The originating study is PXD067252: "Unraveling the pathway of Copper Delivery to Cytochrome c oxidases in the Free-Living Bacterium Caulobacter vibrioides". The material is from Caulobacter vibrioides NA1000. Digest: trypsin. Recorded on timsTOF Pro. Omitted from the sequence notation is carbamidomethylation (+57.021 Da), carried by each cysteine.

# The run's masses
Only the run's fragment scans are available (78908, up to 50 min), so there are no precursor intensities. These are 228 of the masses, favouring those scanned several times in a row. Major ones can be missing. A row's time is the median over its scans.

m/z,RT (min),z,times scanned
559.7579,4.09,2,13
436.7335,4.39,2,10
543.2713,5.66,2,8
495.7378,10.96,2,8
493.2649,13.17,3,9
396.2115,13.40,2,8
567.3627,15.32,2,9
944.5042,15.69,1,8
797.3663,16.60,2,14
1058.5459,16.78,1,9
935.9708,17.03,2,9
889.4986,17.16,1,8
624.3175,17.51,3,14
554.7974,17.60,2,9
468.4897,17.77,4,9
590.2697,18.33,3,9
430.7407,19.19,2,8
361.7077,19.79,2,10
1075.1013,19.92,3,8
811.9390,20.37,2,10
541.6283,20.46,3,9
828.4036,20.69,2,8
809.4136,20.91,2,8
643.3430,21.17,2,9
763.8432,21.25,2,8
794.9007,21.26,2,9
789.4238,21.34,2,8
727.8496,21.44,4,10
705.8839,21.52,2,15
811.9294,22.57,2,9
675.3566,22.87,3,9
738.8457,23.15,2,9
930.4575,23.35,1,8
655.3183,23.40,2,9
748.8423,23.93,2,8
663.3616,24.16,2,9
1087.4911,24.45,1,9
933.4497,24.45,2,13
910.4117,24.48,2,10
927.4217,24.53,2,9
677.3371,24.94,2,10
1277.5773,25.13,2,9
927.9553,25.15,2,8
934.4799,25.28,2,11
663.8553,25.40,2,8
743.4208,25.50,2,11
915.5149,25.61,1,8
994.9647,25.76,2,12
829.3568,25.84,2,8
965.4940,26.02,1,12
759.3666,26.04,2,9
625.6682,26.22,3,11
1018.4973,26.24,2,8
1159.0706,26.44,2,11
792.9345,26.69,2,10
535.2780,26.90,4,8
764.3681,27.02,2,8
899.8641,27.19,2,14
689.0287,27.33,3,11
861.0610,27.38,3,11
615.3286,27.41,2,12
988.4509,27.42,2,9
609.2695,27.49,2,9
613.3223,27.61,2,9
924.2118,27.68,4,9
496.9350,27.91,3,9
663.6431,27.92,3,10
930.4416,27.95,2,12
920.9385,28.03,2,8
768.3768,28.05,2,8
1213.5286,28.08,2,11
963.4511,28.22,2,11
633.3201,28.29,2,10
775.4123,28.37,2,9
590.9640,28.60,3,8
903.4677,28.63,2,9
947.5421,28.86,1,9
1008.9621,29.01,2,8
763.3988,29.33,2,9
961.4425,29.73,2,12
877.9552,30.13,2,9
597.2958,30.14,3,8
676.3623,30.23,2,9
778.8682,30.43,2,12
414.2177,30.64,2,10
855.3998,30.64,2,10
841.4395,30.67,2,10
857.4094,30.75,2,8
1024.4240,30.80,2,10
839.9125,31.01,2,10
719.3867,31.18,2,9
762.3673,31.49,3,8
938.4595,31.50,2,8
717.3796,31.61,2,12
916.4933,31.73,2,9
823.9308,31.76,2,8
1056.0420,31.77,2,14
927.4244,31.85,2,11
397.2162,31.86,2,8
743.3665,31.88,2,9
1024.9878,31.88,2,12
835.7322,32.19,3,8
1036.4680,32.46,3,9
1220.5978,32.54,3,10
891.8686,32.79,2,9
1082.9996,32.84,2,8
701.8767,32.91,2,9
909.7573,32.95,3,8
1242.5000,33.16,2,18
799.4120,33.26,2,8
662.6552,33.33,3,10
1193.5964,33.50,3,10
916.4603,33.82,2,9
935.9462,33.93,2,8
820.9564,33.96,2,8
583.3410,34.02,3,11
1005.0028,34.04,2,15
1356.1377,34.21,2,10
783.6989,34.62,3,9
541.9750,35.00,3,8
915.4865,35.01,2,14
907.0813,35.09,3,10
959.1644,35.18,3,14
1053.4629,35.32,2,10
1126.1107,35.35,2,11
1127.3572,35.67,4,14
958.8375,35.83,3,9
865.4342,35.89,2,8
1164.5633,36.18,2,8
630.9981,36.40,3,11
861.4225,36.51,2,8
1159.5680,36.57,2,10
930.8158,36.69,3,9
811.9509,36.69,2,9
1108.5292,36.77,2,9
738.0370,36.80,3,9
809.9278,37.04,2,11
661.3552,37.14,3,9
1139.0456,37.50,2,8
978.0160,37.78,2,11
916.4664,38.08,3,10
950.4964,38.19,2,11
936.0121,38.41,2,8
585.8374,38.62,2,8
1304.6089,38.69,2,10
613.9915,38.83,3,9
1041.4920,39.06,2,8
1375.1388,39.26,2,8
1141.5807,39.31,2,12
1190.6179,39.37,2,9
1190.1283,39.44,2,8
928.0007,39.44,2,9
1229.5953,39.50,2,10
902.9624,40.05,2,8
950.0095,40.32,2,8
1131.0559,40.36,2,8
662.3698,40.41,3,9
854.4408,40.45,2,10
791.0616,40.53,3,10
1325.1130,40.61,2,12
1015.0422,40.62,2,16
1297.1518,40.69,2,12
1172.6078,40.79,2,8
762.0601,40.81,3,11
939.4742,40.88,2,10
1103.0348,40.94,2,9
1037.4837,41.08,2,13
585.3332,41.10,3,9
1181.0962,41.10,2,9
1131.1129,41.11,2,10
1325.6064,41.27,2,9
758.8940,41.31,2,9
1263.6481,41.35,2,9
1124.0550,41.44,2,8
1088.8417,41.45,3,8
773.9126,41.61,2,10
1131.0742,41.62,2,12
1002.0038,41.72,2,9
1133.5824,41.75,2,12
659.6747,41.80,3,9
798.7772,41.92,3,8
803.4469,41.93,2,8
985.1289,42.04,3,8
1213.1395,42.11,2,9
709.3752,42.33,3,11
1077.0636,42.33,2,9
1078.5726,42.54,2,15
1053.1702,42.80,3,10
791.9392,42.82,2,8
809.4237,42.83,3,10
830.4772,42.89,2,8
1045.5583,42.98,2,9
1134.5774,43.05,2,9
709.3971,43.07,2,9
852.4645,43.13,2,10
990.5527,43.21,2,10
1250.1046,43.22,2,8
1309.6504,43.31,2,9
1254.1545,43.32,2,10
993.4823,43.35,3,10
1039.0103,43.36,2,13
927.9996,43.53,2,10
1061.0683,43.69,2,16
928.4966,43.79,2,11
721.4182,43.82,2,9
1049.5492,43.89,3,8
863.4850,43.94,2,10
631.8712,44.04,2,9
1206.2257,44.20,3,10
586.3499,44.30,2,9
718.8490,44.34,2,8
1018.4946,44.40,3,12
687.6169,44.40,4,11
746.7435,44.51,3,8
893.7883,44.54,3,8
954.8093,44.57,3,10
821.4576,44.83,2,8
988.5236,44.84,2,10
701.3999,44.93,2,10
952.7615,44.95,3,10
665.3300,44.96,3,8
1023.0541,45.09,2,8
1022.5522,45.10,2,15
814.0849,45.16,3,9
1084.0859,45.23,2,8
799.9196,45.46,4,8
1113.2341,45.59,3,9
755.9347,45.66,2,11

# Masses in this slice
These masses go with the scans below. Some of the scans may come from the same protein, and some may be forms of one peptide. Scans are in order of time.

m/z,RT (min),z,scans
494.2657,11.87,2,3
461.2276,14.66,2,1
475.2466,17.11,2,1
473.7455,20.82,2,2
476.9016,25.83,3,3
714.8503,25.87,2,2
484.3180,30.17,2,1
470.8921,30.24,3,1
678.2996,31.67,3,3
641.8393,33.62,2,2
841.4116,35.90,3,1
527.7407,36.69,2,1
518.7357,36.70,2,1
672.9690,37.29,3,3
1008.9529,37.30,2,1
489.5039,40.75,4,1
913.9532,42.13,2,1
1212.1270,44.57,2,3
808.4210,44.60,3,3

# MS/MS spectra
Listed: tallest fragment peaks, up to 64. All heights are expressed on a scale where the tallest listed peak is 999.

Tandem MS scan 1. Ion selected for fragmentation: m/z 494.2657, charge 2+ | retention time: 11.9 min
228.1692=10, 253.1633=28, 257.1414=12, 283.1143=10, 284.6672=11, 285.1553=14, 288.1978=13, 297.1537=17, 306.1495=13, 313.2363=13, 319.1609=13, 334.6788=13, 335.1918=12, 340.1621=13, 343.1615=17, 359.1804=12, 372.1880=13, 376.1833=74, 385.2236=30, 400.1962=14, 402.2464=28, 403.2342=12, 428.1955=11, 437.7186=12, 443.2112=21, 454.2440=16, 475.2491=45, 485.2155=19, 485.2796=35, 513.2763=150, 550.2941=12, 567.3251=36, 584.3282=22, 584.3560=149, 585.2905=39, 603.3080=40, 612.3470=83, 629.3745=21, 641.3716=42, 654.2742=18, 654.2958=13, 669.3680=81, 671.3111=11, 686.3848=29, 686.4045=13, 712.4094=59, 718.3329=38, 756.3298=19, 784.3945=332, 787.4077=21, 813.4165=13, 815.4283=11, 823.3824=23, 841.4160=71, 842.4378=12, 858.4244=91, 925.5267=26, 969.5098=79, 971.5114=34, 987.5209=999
Ion assignments:
319.1609 y3 +DGK
376.1833 y4 +G
475.2491 y5 +V
603.3080 y6 +Q
718.3329 y7 +D
437.7186 y8++ +R
385.2236 b3 +IRD
513.2763 b4 +Q
257.1414 b4++
612.3470 b5 +V
669.3680 b6 +G
335.1918 b6++
784.3945 b7 +D
841.4160 b8 +G
585.2905 y6-H2O
253.1633 b2-NH3
485.2796 a4
641.3716 a6
813.4165 a8
987.5209 parent
285.1553 internal QVG
343.1615 internal DQV
400.1962 internal RDQ
Call: IRDQVGDGK (very high)
Protein: GMP synthase [glutamine-hydrolyzing] (guaA, B8GVI7)

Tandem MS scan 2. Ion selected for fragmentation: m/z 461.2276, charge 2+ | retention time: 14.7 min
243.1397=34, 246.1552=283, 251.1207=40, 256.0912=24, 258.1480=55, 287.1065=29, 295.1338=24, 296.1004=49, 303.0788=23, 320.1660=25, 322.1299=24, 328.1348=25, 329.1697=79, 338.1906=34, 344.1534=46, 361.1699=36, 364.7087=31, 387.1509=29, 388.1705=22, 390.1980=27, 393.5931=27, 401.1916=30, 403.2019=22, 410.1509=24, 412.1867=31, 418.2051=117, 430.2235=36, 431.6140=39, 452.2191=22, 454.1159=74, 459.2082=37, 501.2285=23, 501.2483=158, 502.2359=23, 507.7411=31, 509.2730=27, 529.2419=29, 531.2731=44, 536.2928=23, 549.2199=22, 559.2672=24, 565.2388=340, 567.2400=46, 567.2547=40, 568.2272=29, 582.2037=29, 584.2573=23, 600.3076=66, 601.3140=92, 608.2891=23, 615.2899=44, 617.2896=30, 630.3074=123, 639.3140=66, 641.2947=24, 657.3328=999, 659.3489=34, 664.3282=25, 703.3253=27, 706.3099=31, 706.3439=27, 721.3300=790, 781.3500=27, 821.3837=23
Ion assignments:
246.1552 y2 +AR
418.2051 y4 +GD
565.2388 y5 +M[Oxidation]
721.3300 y7 +GV
361.1699 y7++
258.1480 b3 +TVG
344.1534 y3-NH3
600.3076 y6-CH4SO
657.3328 y7-CH4SO
703.3253 y7-H2O
329.1697 y7-CH4SO++
452.2191 parent-H2O++
403.2019 internal VGVM[Oxidation]
Call: TVGVM[Oxidation]GDAR (very high)
Protein: GMP synthase [glutamine-hydrolyzing] (guaA, B8GVI7)

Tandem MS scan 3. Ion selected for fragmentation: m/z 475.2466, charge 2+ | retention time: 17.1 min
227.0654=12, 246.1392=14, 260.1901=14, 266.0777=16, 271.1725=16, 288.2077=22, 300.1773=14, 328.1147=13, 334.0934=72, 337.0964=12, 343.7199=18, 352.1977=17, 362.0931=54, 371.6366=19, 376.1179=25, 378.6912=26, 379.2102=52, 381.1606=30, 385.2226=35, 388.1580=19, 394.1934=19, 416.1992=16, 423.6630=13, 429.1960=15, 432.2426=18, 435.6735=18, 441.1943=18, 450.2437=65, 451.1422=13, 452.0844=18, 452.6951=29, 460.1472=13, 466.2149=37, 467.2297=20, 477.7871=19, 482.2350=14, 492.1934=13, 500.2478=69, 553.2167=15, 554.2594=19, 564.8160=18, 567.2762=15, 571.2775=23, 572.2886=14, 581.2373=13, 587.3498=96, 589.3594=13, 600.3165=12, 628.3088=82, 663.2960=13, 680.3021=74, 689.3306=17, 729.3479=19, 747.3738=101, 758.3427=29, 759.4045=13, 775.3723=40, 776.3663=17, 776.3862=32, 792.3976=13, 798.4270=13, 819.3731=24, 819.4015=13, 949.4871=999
Ion assignments:
379.2102 y3 +GFR
450.2437 y4 +A
680.3021 y6 +DD
385.2226 b3 +LRD
500.2478 b4 +D
571.2775 b5 +A
628.3088 b6 +G
775.3723 b7 +F
819.3731 y7-NH3
482.2350 b4-H2O
554.2594 b5-NH3
758.3427 b7-NH3
600.3165 a6
949.4871 parent
Call: LRDDAGFR (very high)
Protein: RNA polymerase sigma factor (CCNA_01718, A0A0H3C8T2)

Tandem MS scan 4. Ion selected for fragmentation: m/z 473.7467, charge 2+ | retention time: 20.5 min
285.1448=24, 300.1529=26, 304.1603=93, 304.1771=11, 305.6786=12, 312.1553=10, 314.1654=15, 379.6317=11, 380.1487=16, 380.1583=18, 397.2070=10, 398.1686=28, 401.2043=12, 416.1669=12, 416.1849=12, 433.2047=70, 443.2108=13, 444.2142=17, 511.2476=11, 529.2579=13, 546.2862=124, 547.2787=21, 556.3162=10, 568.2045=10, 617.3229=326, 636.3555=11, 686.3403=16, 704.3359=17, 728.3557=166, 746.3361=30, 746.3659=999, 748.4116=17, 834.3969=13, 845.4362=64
Ion assignments:
304.1603 y2 +ER
433.2047 y3 +E
546.2862 y4 +L
617.3229 y5 +A
746.3659 y6 +E
845.4362 y7 +V
401.2043 b4
529.2579 y4-NH3
728.3557 y6-H2O
312.1553 b3-H2O
300.1529 internal VEA
443.2108 internal EALE
Call: TVEALEER (very high)
Protein: 4-hydroxy-3-methylbut-2-en-1-yl diphosphate synthase (flavodoxin) (ispG, Q9A9W0)

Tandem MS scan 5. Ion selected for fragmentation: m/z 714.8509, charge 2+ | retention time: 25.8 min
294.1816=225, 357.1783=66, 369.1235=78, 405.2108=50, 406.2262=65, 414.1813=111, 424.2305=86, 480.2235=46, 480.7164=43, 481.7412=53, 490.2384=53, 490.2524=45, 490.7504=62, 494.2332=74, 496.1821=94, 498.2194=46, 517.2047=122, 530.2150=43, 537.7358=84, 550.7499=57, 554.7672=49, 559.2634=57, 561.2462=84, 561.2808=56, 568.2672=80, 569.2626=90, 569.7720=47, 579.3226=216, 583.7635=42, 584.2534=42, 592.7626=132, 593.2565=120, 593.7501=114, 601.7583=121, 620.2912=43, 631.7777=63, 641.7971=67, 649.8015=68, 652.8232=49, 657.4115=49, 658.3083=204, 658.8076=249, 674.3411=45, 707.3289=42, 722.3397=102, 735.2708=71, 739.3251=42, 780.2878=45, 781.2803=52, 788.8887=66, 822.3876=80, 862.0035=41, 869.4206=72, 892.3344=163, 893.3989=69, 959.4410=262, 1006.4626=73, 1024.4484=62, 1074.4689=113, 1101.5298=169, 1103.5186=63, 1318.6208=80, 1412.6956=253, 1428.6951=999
Ion assignments:
294.1816 y2 +FK
822.3876 y6
959.4410 y7 +H
480.2235 y7++
1074.4689 y8 +D
537.7358 y8++
601.7583 y9++ +Q
658.3083 y10++ +L
722.3397 b6
869.4206 b7 +F
1006.4626 b8 +H
568.2672 b9++ +E
641.7971 b10++ +F
405.2108 y3-H2O
592.7626 y9-H2O++
593.2565 y9-NH3++
649.8015 y10-NH3++
559.2634 b9-H2O++
1428.6951 parent
357.1783 internal LQD
414.1813 internal FHE
494.2332 internal LQDH
496.1821 internal QDHD
561.2462 internal FHEF
658.8076 y10++ iso1
Call: ILQDHDFHEFK (very high)
Protein: 4-hydroxy-3-methylbut-2-en-1-yl diphosphate synthase (flavodoxin) (ispG, Q9A9W0)

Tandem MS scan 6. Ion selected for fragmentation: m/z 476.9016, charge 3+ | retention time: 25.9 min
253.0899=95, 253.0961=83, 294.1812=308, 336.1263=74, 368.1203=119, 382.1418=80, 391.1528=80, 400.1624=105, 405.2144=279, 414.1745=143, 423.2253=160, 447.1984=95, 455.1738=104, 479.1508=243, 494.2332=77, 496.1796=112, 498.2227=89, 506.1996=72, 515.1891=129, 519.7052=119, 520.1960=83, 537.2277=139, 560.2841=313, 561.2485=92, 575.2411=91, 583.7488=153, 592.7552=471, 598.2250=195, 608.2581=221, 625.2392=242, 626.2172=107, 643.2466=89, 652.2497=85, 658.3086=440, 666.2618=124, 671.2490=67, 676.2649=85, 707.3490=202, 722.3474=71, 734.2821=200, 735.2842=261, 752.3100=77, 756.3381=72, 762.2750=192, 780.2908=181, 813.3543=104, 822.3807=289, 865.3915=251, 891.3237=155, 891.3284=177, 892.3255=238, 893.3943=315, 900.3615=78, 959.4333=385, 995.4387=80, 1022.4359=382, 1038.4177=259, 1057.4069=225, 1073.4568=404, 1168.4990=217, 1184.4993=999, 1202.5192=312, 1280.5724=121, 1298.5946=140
The same neutral mass as scan 5, at another charge and at about the same time. Recurring here: scan 5's b6, y2, y6, y7 and y10++.
Ion assignments:
294.1812 y2 +FK
423.2253 y3 +E
560.2841 y4 +H
707.3490 y5 +F
822.3807 y6 +D
959.4333 y7 +H
1202.5192 y9 +QD
658.3086 y10++ +L
722.3474 b6
405.2144 y3-H2O
1184.4993 y9-H2O
592.7552 y9-H2O++
1298.5946 y10-NH3
368.1203 internal DHD
400.1624 internal HDF
414.1745 internal FHE
494.2332 internal LQDH
496.1796 internal QDHD
515.1891 internal DHDF
561.2485 internal FHEF
Call: ILQDHDFHEFK (very high)
Protein: 4-hydroxy-3-methylbut-2-en-1-yl diphosphate synthase (flavodoxin) (ispG, Q9A9W0)

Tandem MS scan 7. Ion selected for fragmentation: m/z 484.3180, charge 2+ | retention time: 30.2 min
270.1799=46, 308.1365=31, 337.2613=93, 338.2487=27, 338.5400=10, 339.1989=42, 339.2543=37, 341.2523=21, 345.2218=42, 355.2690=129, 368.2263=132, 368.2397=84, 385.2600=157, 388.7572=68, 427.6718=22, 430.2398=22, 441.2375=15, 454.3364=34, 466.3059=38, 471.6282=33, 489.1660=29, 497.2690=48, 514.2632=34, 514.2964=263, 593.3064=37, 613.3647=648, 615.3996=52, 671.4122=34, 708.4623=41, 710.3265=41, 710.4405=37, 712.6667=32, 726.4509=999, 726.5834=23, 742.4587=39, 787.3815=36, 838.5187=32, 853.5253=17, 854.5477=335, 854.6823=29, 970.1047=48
Ion assignments:
385.2600 y3 +PLR
514.2964 y4 +E
613.3647 y5 +V
726.4509 y6 +L
854.5477 y7 +K
355.2690 b3 +LKL
454.3364 b4 +V
368.2263 y3-NH3
497.2690 y4-NH3
337.2613 b3-H2O
341.2523 internal KLV
Call: LKLVEPLR (very high)
Protein: GMP synthase [glutamine-hydrolyzing] (guaA, B8GVI7)

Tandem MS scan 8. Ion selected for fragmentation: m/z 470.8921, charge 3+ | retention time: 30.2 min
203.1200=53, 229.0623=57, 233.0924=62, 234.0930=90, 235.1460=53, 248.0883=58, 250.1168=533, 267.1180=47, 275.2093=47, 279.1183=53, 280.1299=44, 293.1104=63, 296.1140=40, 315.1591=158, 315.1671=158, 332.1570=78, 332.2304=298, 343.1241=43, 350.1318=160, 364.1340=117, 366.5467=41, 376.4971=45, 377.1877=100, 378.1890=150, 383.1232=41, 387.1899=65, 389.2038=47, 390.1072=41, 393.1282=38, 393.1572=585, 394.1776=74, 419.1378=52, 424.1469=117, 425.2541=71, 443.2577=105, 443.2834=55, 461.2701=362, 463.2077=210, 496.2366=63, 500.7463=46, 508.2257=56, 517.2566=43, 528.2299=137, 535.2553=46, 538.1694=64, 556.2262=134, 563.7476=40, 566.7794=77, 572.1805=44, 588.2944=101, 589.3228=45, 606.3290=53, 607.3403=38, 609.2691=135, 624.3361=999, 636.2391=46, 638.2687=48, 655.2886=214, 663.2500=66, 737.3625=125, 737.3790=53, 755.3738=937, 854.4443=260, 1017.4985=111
Ion assignments:
275.2093 y2 +KK
332.2304 y3 +G
461.2701 y4 +E
624.3361 y5 +Y
755.3738 y6 +M
378.1890 y6++
854.4443 y7 +V
1017.4985 y8 +Y
279.1183 b2 +FM
393.1572 b3 +N
556.2262 b4 +Y
655.2886 b5 +V
443.2577 y4-H2O
606.3290 y5-H2O
737.3625 y6-H2O
500.7463 y8-NH3++
638.2687 b5-NH3
528.2299 a4
293.1104 internal YE
315.1671 internal EGK
350.1318 internal YEG
394.1776 internal YVM
508.2257 internal MNYV
Call: FMNYVMYEGKK with an M+1 precursor (high)
Protein: Small ribosomal subunit protein uS7 (rpsG, B8H415)

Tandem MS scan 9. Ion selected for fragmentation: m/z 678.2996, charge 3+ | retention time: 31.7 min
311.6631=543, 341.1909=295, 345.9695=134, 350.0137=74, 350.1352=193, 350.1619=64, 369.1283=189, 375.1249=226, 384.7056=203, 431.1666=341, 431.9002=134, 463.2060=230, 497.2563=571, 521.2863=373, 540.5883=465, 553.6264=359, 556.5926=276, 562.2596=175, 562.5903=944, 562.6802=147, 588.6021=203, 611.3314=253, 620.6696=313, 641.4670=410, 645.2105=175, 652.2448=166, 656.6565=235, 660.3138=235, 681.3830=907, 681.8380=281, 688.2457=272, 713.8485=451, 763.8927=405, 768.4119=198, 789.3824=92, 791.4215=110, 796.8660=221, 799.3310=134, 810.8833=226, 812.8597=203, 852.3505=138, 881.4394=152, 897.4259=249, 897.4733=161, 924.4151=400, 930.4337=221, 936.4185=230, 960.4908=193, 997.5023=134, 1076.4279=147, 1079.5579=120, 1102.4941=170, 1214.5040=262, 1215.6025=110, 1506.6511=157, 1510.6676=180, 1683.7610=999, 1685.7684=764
Ion assignments:
497.2563 y4
681.3830 y6 +AL
341.1909 y6++
768.4119 y7 +S
384.7056 y7++
713.8485 y13++
1683.7610 y15 +PC
350.1352 b3 +YGE
1079.5579 y10-CH4SO
681.8380 y13-CH4SO++
688.2457 internal PCPDAM[Oxidation]
Call: YGEPCPDAM[Oxidation]VESALNHAR (high)
Protein: 4-hydroxy-3-methylbut-2-en-1-yl diphosphate synthase (flavodoxin) (ispG, Q9A9W0)

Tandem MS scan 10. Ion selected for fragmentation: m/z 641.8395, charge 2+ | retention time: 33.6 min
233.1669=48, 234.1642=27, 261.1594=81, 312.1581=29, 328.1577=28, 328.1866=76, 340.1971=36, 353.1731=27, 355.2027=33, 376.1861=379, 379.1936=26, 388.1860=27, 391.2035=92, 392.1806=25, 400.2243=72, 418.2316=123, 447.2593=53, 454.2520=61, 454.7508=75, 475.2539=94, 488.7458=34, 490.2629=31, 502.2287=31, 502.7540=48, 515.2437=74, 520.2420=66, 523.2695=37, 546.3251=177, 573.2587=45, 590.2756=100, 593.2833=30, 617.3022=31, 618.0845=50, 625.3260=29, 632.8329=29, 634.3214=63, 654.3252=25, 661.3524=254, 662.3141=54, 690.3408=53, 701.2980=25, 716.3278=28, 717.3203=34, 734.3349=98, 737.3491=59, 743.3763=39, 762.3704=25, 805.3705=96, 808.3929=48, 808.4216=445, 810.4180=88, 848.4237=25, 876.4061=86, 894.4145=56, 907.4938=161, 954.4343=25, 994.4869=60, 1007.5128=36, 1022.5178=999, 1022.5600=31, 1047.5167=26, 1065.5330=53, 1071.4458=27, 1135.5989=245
Ion assignments:
418.2316 y4
546.3251 y5 +K
661.3524 y6 +D
808.4216 y7 +F
907.4938 y8 +V
454.2520 y8++
1022.5178 y9 +D
1135.5989 y10 +I
261.1594 b2 +FI
376.1861 b3 +D
475.2539 b4 +V
737.3491 b6 +FD
994.4869 b8 +KE
1065.5330 b9 +A
400.2243 y4-H2O
502.7540 y9-H2O++
848.4237 b7-NH3
488.7458 b8-H2O++
1047.5167 b9-H2O
233.1669 a2
447.2593 a4
632.8329 parent-H2O++
328.1866 internal IDV
490.2629 internal VFDK
520.2420 internal FDKE
Call: FIDVFDKEAAK (very high)
Protein: GMP synthase [glutamine-hydrolyzing] (guaA, B8GVI7)

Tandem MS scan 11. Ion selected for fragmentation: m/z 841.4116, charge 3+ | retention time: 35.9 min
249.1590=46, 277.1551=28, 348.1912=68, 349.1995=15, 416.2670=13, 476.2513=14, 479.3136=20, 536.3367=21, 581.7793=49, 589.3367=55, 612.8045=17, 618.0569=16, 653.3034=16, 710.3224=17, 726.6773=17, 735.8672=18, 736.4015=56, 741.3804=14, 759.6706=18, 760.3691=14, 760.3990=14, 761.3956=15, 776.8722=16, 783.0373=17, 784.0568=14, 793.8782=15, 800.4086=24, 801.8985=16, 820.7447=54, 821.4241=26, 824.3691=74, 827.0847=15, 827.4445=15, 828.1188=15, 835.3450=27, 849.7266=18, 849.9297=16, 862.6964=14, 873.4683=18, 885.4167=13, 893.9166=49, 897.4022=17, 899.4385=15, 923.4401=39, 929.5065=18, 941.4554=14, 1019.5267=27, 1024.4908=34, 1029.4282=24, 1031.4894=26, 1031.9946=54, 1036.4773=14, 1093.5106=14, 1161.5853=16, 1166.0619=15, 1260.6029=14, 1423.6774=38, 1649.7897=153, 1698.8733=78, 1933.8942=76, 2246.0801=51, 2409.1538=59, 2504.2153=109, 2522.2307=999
Ion assignments:
653.3034 y5
710.3224 y6 +G
824.3691 y7 +N
923.4401 y8 +V
1024.4908 y9 +T
1423.6774 y12 +VYH
776.8722 y13++ +E
1649.7897 y14 +P
893.9166 y15++ +H
1933.8942 y16 +F
1031.4894 y17++ +Q
2246.0801 y19 +AL
2409.1538 y20 +Y
277.1551 b2 +IY
348.1912 b3 +A
589.3367 b5 +LQ
736.4015 b6 +F
873.4683 b7 +H
800.4086 b13++
1698.8733 b14 +V
849.9297 b14++
1019.5267 b18++
760.3691 y7-CH4SO
885.4167 y15-NH3++
1166.0619 b20-NH3++
249.1590 a2
2522.2307 parent
476.2513 internal YALQ
1031.9946 y17++ iso1
Call: IYALQFHPEVYHTVNGPAM[Oxidation]YR (very high)
Protein: GMP synthase [glutamine-hydrolyzing] (guaA, B8GVI7)

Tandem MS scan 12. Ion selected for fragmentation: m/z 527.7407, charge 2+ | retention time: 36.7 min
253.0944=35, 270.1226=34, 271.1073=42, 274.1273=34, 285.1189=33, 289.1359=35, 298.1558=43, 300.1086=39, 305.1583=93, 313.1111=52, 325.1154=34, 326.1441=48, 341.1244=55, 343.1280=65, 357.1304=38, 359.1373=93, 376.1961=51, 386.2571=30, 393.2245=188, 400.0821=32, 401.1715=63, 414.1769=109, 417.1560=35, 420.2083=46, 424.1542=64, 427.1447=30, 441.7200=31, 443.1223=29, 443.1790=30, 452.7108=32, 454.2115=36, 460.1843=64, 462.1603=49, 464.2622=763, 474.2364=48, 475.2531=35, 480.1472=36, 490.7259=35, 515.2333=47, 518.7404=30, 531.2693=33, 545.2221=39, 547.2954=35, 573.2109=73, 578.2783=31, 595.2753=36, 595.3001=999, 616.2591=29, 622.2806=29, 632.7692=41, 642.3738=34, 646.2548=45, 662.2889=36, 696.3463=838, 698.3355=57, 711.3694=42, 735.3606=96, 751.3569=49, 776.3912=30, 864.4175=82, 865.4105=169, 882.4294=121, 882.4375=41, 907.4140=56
Ion assignments:
393.2245 y3 +AFR
464.2622 y4 +A
595.3001 y5 +M
298.1558 y5++
696.3463 y6 +T
882.4294 y7 +W
441.7200 y7++
359.1373 b3 +GDW
460.1843 b4 +T
305.1583 y2-NH3
376.1961 y3-NH3
578.2783 y5-NH3
864.4175 y7-H2O
865.4105 y7-NH3
490.7259 y8-NH3++
341.1244 b3-H2O
573.2109 b5-H2O
518.7404 parent-H2O++
Call: GDWTMAAFR (very high)
Protein: GMP synthase [glutamine-hydrolyzing] (guaA, B8GVI7)

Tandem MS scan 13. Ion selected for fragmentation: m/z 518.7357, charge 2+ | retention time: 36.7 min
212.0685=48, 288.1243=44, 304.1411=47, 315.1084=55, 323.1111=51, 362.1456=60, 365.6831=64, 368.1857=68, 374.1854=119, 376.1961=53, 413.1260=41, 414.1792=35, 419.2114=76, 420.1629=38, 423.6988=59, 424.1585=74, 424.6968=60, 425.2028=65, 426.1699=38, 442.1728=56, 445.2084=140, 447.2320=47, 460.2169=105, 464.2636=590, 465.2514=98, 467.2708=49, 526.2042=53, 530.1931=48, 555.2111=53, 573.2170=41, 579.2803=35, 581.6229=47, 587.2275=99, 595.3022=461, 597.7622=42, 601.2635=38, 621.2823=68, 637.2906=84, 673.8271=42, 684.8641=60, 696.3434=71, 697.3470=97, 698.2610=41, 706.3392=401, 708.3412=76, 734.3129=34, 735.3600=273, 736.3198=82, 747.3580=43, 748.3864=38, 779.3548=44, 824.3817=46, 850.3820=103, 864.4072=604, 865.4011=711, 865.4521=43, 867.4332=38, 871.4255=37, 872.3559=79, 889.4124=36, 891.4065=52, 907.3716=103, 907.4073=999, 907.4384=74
Ion assignments: nothing assigned
Call: no reliable match

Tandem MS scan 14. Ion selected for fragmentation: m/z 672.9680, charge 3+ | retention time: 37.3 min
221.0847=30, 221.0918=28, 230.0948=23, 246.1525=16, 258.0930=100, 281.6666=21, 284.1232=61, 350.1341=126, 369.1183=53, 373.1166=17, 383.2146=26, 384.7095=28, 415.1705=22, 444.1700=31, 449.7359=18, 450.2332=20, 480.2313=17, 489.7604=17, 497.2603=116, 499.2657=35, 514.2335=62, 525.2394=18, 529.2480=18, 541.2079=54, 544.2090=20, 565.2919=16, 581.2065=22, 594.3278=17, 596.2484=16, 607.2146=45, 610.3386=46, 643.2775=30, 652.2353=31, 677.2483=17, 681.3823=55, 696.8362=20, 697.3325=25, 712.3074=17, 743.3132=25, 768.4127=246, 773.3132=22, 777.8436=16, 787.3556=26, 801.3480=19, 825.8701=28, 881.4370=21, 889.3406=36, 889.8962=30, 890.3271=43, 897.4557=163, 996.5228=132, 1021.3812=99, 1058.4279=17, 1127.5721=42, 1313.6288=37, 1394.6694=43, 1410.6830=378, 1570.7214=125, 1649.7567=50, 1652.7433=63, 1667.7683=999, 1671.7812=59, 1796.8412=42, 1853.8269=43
Against scan 9, the neutral mass is about 15.99 Da lighter. Recurring here: that scan's b3, y4, y6, y7 and y7++. Moved by the same mass: that scan's y15 to 1667.7683.
Ion assignments:
246.1525 y2 +AR
383.2146 y3 +H
497.2603 y4 +N
610.3386 y5 +L
681.3823 y6 +A
768.4127 y7 +S
384.7095 y7++
897.4557 y8 +E
996.5228 y9 +V
1127.5721 y10 +M
1313.6288 y12 +DA
1410.6830 y13 +P
1570.7214 y14 +C
1667.7683 y15 +P
1796.8412 y16 +E
1853.8269 y17 +G
221.0918 b2 +YG
350.1341 b3 +E
607.2146 b5 +PC
890.3271 b8 +PDA
1021.3812 b9 +M
480.2313 y4-NH3
489.7604 y9-H2O++
696.8362 y13-H2O++
697.3325 y13-NH3++
1649.7567 y15-H2O
825.8701 y15-NH3++
889.8962 y16-H2O++
230.0948 internal PC-CO
258.0930 internal PC
284.1232 internal GEP
373.1166 internal CPD
514.2335 internal PDAMV
541.2079 internal PCPDA
643.2775 internal PDAMVE
Call: YGEPCPDAMVESALNHAR (very high)
Protein: 4-hydroxy-3-methylbut-2-en-1-yl diphosphate synthase (flavodoxin) (ispG, Q9A9W0)

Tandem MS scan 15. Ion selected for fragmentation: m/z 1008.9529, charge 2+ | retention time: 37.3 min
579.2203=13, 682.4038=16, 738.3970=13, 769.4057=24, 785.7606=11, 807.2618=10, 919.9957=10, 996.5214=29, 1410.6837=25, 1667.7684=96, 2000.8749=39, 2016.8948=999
Same neutral mass as scan 14, at another charge and at about the same time. The peaks in common include that scan's y9, y13 and y15.
Ion assignments:
996.5214 y9
1410.6837 y13
1667.7684 y15 +PC
2016.8948 parent
Call: YGEPCPDAMVESALNHAR (low)
Protein: 4-hydroxy-3-methylbut-2-en-1-yl diphosphate synthase (flavodoxin) (ispG, Q9A9W0), if the peptide is right

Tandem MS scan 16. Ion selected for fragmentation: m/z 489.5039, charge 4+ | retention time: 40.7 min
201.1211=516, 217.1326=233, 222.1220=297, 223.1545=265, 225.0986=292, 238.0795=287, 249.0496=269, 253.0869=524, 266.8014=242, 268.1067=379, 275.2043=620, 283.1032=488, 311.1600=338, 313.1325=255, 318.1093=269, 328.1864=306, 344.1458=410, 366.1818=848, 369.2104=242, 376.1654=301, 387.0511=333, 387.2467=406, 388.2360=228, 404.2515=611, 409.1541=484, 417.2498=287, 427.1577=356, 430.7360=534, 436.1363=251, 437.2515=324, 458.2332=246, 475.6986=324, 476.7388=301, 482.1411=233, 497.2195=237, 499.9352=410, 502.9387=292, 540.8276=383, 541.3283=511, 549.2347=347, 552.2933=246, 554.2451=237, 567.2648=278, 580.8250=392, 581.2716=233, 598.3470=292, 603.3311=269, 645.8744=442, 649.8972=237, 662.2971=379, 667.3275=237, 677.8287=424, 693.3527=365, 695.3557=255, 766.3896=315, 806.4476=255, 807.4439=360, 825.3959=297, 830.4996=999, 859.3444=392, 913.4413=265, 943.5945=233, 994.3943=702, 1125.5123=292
Ion assignments:
275.2043 y2 +KK
404.2515 y3 +E
830.4996 y7
943.5945 y8 +I
540.8276 y9++ +H
598.3470 y10++ +D
1125.5123 b10
645.8744 y11-H2O++
994.3943 b9-H2O
554.2451 b10-H2O++
328.1864 internal IVD
366.1818 internal IDH
497.2195 internal MIDH
541.3283 y9++ iso1
Call: QSNEGMIDHIVDLVEKK (high)
Protein: 4-hydroxy-3-methylbut-2-en-1-yl diphosphate synthase (flavodoxin) (ispG, Q9A9W0)

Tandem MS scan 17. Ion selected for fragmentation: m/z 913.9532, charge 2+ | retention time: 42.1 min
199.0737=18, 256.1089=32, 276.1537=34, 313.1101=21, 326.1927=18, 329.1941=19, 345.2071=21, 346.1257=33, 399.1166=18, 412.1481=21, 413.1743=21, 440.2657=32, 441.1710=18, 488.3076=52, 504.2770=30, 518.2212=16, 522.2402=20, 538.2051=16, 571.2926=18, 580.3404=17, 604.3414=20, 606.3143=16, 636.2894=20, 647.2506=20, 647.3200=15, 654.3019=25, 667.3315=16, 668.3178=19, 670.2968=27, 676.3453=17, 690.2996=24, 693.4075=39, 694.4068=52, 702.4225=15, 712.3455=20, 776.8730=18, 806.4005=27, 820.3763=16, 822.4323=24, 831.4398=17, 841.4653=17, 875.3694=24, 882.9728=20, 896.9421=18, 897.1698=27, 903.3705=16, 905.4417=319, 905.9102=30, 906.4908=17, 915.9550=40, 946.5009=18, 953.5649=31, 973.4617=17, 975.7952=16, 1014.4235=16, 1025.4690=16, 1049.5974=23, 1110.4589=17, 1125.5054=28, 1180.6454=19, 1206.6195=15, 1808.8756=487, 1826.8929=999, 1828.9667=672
Ion assignments:
276.1537 y2 +EK
488.3076 y4 +LV
1180.6454 y10
806.4005 y14++
647.2506 b6
875.3694 b8 +ID
1125.5054 b10 +HI
670.2968 b12++ +VD
676.3453 y12-NH3++
199.0737 b2-NH3
313.1101 b3-NH3
441.1710 b4-H2O
905.4417 parent-NH3++
1826.8929 parent
Call: QSNEGMIDHIVDLVEK (high)
Protein: 4-hydroxy-3-methylbut-2-en-1-yl diphosphate synthase (flavodoxin) (ispG, Q9A9W0)

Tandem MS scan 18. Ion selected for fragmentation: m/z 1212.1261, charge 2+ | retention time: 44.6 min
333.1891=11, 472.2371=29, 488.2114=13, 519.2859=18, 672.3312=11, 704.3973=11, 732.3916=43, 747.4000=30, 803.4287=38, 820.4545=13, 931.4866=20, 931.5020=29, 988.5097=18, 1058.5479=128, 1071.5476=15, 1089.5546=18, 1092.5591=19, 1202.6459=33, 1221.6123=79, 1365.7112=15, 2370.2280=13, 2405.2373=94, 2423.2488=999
Ion assignments:
333.1891 y3 +SAR
519.2859 y5 +SV
747.4000 y7 +VE
1058.5479 y10 +PDV
1221.6123 y11 +Y
472.2371 b5
732.3916 b7 +FL
803.4287 b8 +A
931.4866 b9 +Q
988.5097 b10 +G
1089.5546 b11 +T
1202.6459 b12 +L
1365.7112 b13 +Y
1071.5476 b11-H2O
704.3973 a7
2423.2488 parent
Call: IEGATFLAQGTLYPDVVESVSAR (very high)
Protein: GMP synthase [glutamine-hydrolyzing] (guaA, B8GVI7)

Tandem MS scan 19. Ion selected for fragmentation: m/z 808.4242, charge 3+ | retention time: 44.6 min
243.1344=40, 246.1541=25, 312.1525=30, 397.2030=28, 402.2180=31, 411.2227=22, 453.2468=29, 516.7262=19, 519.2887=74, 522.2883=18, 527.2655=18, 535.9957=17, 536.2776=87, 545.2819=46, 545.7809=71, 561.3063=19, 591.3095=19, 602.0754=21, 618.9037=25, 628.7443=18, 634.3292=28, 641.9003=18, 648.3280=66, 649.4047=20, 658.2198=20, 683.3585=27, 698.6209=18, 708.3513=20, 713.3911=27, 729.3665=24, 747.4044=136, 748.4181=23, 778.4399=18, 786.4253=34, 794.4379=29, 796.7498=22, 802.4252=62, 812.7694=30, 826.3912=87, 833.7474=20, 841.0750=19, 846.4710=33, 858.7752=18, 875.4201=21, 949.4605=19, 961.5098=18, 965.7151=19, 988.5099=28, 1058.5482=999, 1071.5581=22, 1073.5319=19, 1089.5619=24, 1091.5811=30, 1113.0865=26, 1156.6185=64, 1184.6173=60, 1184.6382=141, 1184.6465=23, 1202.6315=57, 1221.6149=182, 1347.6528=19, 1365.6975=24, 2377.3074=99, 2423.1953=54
The same neutral mass as scan 18, at another charge and at about the same time. Shared peaks include that scan's b10, b11, b12, b13, y5, y7, y10 and y11.
Ion assignments:
246.1541 y2 +AR
519.2887 y5 +SVS
648.3280 y6 +E
747.4044 y7 +V
846.4710 y8 +V
961.5098 y9 +D
1058.5482 y10 +P
1221.6149 y11 +Y
243.1344 b2 +IE
988.5099 b10
1089.5619 b11 +T
1202.6315 b12 +L
1365.6975 b13 +Y
1071.5581 b11-H2O
1184.6382 b12-H2O
802.4252 parent-H2O+++
411.2227 internal PDVV
Call: IEGATFLAQGTLYPDVVESVSAR (very high)
Protein: GMP synthase [glutamine-hydrolyzing] (guaA, B8GVI7)

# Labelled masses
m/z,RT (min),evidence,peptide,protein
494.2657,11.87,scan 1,IRDQVGDGK,guaA
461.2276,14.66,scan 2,TVGVM[Oxidation]GDAR,guaA
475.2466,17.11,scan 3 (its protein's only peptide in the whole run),LRDDAGFR,RNA polymerase sigma factor (A0A0H3C8T2) (rests on one peptide)
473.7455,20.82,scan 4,TVEALEER,ispG
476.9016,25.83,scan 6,ILQDHDFHEFK,ispG
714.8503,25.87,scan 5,ILQDHDFHEFK,ispG
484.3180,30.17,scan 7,LKLVEPLR,guaA
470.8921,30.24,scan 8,FMNYVMYEGKK with an M+1 precursor,rpsG
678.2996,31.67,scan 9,YGEPCPDAM[Oxidation]VESALNHAR,ispG
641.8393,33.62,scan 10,FIDVFDKEAAK,guaA
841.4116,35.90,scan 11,IYALQFHPEVYHTVNGPAM[Oxidation]YR,guaA
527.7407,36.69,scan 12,GDWTMAAFR,guaA
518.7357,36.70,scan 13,unknown,-
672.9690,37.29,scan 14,YGEPCPDAMVESALNHAR,ispG
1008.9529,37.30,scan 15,YGEPCPDAMVESALNHAR (uncertain),"ispG, if the peptide is right"
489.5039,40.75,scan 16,QSNEGMIDHIVDLVEKK,ispG
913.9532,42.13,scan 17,QSNEGMIDHIVDLVEK,ispG
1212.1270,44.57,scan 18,IEGATFLAQGTLYPDVVESVSAR,guaA
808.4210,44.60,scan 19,IEGATFLAQGTLYPDVVESVSAR,guaA

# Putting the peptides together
- Scans 1, 2, 7, 10, 11, 12, 18 and 19: 7 peptides of GMP synthase [glutamine-hydrolyzing] (guaA, B8GVI7). These scans cover residues 170-190, 201-209, 216-224, 310-343, 365-372 and 451-459 of its 520 residues.
- Scans 4, 5, 6, 9, 14, 16 and 17: 5 peptides of 4-hydroxy-3-methylbut-2-en-1-yl diphosphate synthase (flavodoxin) (ispG, Q9A9W0). These scans cover residues 156-184, 290-297 and 347-363 of its 383 residues. Scan 15 may belong here too.